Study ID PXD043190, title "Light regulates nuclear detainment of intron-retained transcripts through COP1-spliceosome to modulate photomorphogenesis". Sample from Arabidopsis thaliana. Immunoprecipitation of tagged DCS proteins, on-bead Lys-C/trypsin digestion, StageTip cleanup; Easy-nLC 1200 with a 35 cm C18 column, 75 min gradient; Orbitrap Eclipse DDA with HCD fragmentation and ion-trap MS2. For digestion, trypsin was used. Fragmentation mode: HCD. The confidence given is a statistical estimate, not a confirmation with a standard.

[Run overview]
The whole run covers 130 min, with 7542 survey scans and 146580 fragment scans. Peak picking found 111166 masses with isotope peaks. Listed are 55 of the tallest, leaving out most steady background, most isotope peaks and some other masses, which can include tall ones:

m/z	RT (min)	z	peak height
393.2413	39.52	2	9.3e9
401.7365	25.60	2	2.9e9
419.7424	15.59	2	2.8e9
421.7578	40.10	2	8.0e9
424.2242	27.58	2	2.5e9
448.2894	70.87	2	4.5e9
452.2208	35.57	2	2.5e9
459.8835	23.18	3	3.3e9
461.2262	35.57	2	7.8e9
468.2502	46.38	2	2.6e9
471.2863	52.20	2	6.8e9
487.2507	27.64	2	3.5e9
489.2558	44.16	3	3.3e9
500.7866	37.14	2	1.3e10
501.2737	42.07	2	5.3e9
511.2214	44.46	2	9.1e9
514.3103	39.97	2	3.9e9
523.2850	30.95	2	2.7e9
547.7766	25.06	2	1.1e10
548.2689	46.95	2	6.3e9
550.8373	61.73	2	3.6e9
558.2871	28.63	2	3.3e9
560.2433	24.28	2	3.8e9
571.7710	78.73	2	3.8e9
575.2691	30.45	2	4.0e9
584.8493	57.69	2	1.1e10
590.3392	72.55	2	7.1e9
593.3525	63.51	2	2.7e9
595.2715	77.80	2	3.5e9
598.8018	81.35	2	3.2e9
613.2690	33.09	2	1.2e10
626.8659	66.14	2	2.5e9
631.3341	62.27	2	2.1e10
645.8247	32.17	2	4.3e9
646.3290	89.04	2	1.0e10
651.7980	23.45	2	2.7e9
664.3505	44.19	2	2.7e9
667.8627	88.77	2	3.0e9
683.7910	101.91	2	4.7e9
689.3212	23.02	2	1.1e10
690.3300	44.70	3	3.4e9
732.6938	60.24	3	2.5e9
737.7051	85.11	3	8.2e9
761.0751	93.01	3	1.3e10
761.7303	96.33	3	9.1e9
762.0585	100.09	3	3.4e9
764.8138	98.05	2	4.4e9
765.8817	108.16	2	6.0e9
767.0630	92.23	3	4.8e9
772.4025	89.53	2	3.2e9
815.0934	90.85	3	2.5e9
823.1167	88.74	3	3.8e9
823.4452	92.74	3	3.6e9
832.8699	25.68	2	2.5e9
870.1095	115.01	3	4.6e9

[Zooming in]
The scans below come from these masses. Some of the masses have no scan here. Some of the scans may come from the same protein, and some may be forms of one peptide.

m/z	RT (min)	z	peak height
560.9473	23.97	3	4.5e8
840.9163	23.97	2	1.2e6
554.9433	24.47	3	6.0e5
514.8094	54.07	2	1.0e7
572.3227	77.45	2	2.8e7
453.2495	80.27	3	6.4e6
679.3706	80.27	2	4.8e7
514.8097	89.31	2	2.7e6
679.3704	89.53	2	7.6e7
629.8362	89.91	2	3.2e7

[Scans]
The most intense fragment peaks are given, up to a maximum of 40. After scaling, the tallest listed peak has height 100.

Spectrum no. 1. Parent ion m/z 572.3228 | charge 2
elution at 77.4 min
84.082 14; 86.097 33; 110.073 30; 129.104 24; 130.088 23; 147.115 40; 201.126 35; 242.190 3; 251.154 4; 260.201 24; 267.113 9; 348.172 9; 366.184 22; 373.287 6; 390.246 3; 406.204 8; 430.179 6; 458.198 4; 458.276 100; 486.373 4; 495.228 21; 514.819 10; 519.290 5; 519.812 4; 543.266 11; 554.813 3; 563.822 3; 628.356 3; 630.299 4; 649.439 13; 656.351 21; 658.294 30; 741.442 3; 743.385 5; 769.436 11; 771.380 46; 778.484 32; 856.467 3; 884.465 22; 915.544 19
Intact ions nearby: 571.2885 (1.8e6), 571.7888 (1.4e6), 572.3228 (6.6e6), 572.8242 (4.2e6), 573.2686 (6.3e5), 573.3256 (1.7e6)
Assigned peaks:
147.12 → y1
260.20 → y2
373.29 → y3
486.37 → y4
649.44 → y5
778.48 → y6
915.54 → y7
458.28 → y7++
514.82 → y8++
366.18 → b3
495.23 → b4
658.29 → b5
771.38 → b6
884.47 → b7
129.10 → y1-H2O
130.09 → y1-NH3
242.19 → y2-H2O
348.17 → b3-H2O
201.13 → a2
630.30 → a5
743.39 → a6
856.47 → a7
563.82 → p-NH3++
251.15 → int(IH)
267.11 → int(HE)
390.25 → int(YLL)
406.20 → int(EYL)
430.18 → int(HEY)
519.29 → int(EYLL)
543.27 → int(IHEY)
84.08 → imm(K-NH3)
86.10 → imm(L/I)
110.07 → imm(H)
Proposed peptides: {"DIHEYLLLK": "99%"}

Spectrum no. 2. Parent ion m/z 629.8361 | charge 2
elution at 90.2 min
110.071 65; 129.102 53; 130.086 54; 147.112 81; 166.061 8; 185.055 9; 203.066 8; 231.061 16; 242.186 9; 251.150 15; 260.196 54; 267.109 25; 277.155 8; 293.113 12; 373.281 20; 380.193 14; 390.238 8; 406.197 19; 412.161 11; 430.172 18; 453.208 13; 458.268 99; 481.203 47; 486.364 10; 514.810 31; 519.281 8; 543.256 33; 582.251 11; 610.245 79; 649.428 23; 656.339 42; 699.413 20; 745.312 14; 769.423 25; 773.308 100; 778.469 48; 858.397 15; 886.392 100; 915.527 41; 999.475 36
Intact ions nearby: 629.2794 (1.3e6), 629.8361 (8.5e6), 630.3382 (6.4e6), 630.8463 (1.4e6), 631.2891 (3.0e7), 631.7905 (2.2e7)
Against scan 1, the neutral mass is about 115.03 Da heavier. Recurring here: that scan's y2, y3, y4, y5, y6, y7, y7++ and y8++. Shifted by that mass: scan 1's b3 to 481.20 (b4 here), b4 to 610.25 (b5 here), b5 to 773.31 (b6 here), b6 to 886.39 (b7 here), b7 to 999.48 (b8 here).
Assigned peaks:
147.11 → y1
260.20 → y2
373.28 → y3
486.36 → y4
649.43 → y5
778.47 → y6
915.53 → y7
458.27 → y7++
514.81 → y8++
231.06 → b2
481.20 → b4
610.25 → b5
773.31 → b6
886.39 → b7
999.48 → b8
129.10 → y1-H2O
130.09 → y1-NH3
242.19 → y2-H2O
203.07 → a2
453.21 → a4
582.25 → a5
745.31 → a6
858.40 → a7
251.15 → int(IH)
267.11 → int(HE)
277.16 → int(YL)
293.11 → int(EY)
380.19 → int(IHE)
390.24 → int(YLL)
406.20 → int(EYL)
412.16 → int(HEY-H2O)
430.17 → int(HEY)
519.28 → int(EYLL)
543.26 → int(IHEY)
110.07 → imm(H)
Proposed peptides: {"DDIHEYLLLK": "99%"}

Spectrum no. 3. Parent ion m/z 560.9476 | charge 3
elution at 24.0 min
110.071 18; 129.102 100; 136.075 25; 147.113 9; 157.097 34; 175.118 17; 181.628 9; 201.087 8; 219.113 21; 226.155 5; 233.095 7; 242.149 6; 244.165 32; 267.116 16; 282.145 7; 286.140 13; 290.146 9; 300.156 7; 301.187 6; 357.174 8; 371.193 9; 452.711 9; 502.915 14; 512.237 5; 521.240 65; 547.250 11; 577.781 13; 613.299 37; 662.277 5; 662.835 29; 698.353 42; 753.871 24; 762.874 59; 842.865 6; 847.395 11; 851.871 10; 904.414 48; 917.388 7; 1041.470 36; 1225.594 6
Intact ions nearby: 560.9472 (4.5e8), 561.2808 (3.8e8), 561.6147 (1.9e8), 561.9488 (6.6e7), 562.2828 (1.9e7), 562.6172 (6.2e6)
Assigned peaks:
175.12 → y1
290.15 → y2
547.25 → y4
662.28 → y5
847.40 → y7
904.41 → y8
452.71 → y8++
1041.47 → y9
521.24 → y9++
577.78 → y10++
1225.59 → y11
613.30 → y11++
662.84 → y12++
698.35 → y13++
762.87 → y14++
157.10 → b2
286.14 → b3
357.17 → b4
753.87 → b15++
512.24 → y9-H2O++
129.10 → a2
201.09 → int(EA)
242.15 → int(AVA)
282.15 → int(VEA-H2O)
300.16 → int(VEA)
371.19 → int(EAVA)
110.07 → imm(H)
Proposed peptides: {"GVEAVAIHGGKDQEDR": "99%"}

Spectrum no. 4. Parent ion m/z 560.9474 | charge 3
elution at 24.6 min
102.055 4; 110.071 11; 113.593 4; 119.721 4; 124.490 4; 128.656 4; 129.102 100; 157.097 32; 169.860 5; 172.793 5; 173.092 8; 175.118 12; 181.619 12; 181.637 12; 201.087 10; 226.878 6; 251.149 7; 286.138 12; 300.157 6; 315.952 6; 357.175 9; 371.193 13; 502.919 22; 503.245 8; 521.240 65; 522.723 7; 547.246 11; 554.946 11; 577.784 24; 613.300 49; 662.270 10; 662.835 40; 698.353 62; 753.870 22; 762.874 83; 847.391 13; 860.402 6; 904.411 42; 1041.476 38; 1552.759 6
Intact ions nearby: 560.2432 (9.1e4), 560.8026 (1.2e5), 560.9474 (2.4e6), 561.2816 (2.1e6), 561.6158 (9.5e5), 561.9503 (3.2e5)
The same precursor as scan 3. Shared peaks include that scan's y8, y9, y9++, y10++, y11++, y12++, y13++ and y14++.
Assigned peaks:
175.12 → y1
547.25 → y4
662.27 → y5
847.39 → y7
904.41 → y8
1041.48 → y9
521.24 → y9++
577.78 → y10++
613.30 → y11++
662.84 → y12++
698.35 → y13++
762.87 → y14++
157.10 → b2
286.14 → b3
357.18 → b4
753.87 → b15++
129.10 → a2
554.95 → p-H2O+++
173.09 → int(EA-CO)
201.09 → int(EA)
251.15 → int(IH)
300.16 → int(VEA)
371.19 → int(EAVA)
102.06 → imm(E)
110.07 → imm(H)
Proposed peptides: {"GVEAVAIHGGKDQEDR": "99%"}

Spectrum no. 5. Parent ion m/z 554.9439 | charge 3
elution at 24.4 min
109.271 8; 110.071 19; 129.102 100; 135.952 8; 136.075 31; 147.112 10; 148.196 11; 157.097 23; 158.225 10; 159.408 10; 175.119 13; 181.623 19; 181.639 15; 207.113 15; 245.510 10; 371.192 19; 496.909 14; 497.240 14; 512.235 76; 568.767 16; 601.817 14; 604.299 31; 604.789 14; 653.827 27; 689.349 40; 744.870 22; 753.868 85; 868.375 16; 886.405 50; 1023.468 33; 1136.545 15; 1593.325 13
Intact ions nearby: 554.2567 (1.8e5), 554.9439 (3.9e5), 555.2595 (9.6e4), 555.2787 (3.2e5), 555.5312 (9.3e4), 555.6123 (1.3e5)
Assigned peaks:
175.12 → y1
886.41 → y8
1023.47 → y9
512.24 → y9++
1136.55 → y10
568.77 → y10++
604.30 → y11++
653.83 → y12++
689.35 → y13++
753.87 → y14++
157.10 → b2
744.87 → b15++
129.10 → a2
371.19 → int(EAVA)
110.07 → imm(H)
Proposed peptides: {"GVEAVAIHGGKD[-18.0106]QEDR": "35%", "GVEAVAIHGGKDQED[-18.0106]R": "35%", "GVEAVAIHGGKDQE[-18.0106]DR": "15%"}

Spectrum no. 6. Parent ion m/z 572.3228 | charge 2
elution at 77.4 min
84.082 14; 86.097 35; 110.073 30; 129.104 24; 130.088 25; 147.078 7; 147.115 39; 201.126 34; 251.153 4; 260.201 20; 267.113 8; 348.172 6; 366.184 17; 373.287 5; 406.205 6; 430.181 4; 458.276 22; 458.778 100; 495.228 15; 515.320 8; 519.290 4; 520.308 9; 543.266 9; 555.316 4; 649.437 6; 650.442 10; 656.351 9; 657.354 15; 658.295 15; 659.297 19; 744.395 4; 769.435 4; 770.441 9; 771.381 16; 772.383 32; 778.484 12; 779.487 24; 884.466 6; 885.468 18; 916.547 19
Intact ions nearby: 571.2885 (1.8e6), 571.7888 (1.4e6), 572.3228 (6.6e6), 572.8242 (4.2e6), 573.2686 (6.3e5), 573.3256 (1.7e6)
Same precursor as scan 1 and at about the same time. Recurring here: scan 1's b6, b7, y1, y2, y3, y5, y6 and y7++.
Assigned peaks:
147.12 → y1
260.20 → y2
373.29 → y3
649.44 → y5
778.48 → y6
458.28 → y7++
366.18 → b3
495.23 → b4
658.30 → b5
771.38 → b6
884.47 → b7
129.10 → y1-H2O
130.09 → y1-NH3
348.17 → b3-H2O
201.13 → a2
251.15 → int(IH)
267.11 → int(HE)
406.21 → int(EYL)
430.18 → int(HEY)
519.29 → int(EYLL)
543.27 → int(IHEY)
84.08 → imm(K-NH3)
86.10 → imm(L/I)
110.07 → imm(H)
Proposed peptides: {"DIHEYLLLK": "99%"}

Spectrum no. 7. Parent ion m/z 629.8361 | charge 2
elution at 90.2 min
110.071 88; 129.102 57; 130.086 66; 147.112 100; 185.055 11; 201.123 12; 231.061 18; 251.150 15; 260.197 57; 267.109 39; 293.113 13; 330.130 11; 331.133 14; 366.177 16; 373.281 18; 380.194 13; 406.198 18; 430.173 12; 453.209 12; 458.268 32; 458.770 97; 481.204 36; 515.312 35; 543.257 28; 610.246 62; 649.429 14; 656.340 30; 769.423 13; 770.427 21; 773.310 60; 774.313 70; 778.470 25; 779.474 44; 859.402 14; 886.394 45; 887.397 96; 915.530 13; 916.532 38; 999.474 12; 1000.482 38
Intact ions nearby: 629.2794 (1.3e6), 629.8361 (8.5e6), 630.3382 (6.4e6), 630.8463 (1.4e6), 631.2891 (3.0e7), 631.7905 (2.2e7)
The same precursor as scan 2 and at about the same time. The peaks in common include scan 2's b8, y1, y2, y3, y5, y6, y7 and y7++.
Assigned peaks:
147.11 → y1
260.20 → y2
373.28 → y3
649.43 → y5
778.47 → y6
915.53 → y7
458.27 → y7++
231.06 → b2
481.20 → b4
610.25 → b5
773.31 → b6
886.39 → b7
999.47 → b8
129.10 → y1-H2O
130.09 → y1-NH3
453.21 → a4
251.15 → int(IH)
267.11 → int(HE)
293.11 → int(EY)
366.18 → int(DIH)
380.19 → int(IHE)
406.20 → int(EYL)
430.17 → int(HEY)
543.26 → int(IHEY)
110.07 → imm(H)
Proposed peptides: {"DDIHEYLLLK": "99%"}

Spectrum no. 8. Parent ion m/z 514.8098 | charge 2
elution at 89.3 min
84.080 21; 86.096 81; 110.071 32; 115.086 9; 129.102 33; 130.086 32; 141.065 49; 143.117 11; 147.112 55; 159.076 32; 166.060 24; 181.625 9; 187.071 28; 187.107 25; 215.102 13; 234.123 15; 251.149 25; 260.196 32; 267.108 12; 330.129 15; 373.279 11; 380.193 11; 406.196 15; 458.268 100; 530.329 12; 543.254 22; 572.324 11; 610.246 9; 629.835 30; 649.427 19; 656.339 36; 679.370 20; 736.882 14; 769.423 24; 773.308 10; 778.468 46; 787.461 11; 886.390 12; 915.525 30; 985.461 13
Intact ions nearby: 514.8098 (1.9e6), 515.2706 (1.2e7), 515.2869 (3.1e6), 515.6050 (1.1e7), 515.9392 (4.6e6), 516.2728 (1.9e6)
Relative to scan 1, this peptide measures about 115.03 Da lighter. The peaks in common include scan 1's y1, y2, y3, y5, y6, y7 and y7++. Moved by the same mass: that scan's b4 to 380.19 (b3 here), b6 to 656.34 (b5 here), b7 to 769.42 (b6 here).
Assigned peaks:
147.11 → y1
260.20 → y2
373.28 → y3
649.43 → y5
778.47 → y6
915.53 → y7
458.27 → y7++
251.15 → b2
380.19 → b3
543.25 → b4
656.34 → b5
769.42 → b6
129.10 → y1-H2O
130.09 → y1-NH3
267.11 → int(HE)
406.20 → int(EYL)
84.08 → imm(K-NH3)
86.10 → imm(L/I)
110.07 → imm(H)
Proposed peptides: {"IHEYLLLK": "99%"}

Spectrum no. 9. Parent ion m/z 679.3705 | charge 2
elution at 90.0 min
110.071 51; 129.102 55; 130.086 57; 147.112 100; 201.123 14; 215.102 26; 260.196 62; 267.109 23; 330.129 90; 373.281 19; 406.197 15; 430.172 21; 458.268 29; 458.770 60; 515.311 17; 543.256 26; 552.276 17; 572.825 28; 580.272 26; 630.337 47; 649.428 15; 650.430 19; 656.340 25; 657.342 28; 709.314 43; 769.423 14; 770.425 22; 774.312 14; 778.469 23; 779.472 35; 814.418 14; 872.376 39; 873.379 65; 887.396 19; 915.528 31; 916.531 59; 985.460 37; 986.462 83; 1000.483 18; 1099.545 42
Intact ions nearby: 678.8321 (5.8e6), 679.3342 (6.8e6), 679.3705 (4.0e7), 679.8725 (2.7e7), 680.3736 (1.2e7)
Against scan 2, the neutral mass is about 99.07 Da heavier. Recurring here: scan 2's y1, y2, y3, y5, y6, y7 and y7++. Moved by the same mass: that scan's b2 to 330.13 (b3 here), b4 to 580.27 (b5 here), b5 to 709.31 (b6 here), b6 to 872.38 (b7 here), b7 to 985.46 (b8 here).
Assigned peaks:
147.11 → y1
260.20 → y2
373.28 → y3
649.43 → y5
778.47 → y6
915.53 → y7
458.27 → y7++
215.10 → b2
330.13 → b3
580.27 → b5
709.31 → b6
872.38 → b7
985.46 → b8
129.10 → y1-H2O
130.09 → y1-NH3
552.28 → a5
267.11 → int(HE)
406.20 → int(EYL)
430.17 → int(HEY)
543.26 → int(IHEY)
110.07 → imm(H)
Proposed peptides: {"VDDIHEYLLLK": "99%"}

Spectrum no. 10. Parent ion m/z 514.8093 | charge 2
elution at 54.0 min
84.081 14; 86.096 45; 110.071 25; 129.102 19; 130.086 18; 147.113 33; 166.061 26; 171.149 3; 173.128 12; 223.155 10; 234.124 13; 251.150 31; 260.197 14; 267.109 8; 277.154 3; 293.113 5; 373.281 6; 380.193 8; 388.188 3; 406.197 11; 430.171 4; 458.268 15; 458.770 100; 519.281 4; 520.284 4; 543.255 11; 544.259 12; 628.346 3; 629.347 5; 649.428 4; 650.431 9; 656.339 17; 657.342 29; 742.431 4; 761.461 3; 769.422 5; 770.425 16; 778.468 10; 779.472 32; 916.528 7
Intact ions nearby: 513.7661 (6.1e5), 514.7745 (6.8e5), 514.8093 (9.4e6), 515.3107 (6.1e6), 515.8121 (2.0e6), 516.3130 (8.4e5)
The same precursor as scan 8, but 35 min earlier. The peaks in common include that scan's b5, b6, y1, y2, y3, y5, y6 and y7++.
Assigned peaks:
147.11 → y1
260.20 → y2
373.28 → y3
649.43 → y5
778.47 → y6
458.27 → y7++
251.15 → b2
380.19 → b3
543.26 → b4
656.34 → b5
769.42 → b6
129.10 → y1-H2O
130.09 → y1-NH3
223.16 → a2
628.35 → a5
267.11 → int(HE)
277.15 → int(YL)
293.11 → int(EY)
388.19 → int(EYL-H2O)
406.20 → int(EYL)
430.17 → int(HEY)
519.28 → int(EYLL)
84.08 → imm(K-NH3)
86.10 → imm(L/I)
110.07 → imm(H)
Proposed peptides: {"IHEYLLLK": "99%"}

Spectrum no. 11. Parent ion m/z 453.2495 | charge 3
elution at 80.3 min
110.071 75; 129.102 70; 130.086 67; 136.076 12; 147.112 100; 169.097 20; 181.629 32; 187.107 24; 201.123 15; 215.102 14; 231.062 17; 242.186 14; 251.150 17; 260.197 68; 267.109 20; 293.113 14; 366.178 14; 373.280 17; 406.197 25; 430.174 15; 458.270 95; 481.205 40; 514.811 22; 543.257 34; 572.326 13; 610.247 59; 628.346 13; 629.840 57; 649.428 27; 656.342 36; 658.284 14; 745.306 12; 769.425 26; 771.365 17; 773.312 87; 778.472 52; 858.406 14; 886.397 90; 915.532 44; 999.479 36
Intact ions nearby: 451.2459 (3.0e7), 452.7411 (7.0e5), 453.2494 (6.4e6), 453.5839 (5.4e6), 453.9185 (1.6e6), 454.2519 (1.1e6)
The same neutral mass as scan 9, at another charge, but 10 min earlier. The peaks in common include scan 9's b2, y1, y2, y3, y5, y6, y7 and y7++.
Assigned peaks:
147.11 → y1
260.20 → y2
373.28 → y3
649.43 → y5
778.47 → y6
915.53 → y7
458.27 → y7++
514.81 → y8++
572.33 → y9++
629.84 → y10++
215.10 → b2
129.10 → y1-H2O
130.09 → y1-NH3
242.19 → y2-H2O
187.11 → a2
231.06 → int(DD)
251.15 → int(IH)
267.11 → int(HE)
293.11 → int(EY)
366.18 → int(DIH)
406.20 → int(EYL)
430.17 → int(HEY)
481.21 → int(DDIH)
543.26 → int(IHEY)
110.07 → imm(H)
136.08 → imm(Y)
Proposed peptides: {"VDDIHEYLLLK": "99%"}

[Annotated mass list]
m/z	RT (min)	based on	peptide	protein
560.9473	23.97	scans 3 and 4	GVEAVAIHGGKDQEDR	RH35 (or a close relative)
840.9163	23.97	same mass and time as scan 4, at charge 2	GVEAVAIHGGKDQEDR	RH35 (or a close relative)
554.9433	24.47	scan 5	GVEAVAIHGGKD[-18.0106]QEDR (site uncertain)	RH35 (or a close relative)
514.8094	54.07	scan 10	IHEYLLLK	RH35 (or a close relative)
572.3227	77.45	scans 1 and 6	DIHEYLLLK	RH35 (or a close relative)
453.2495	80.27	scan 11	VDDIHEYLLLK	RH35 (or a close relative)
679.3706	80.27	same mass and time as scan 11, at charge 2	VDDIHEYLLLK	RH35 (or a close relative)
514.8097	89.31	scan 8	IHEYLLLK	RH35 (or a close relative)
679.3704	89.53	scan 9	VDDIHEYLLLK	RH35 (or a close relative)
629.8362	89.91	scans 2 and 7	DDIHEYLLLK	RH35 (or a close relative)

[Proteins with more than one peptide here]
- Scans 1, 2, 3, 4, 5, 6, 7, 8, 9, 10 and 11: 5 peptides of DEAD-box ATP-dependent RNA helicase 35 (RH35, Q9LU46). These scans cover residues 410-436 of its 591 residues. Each could also come from a close relative.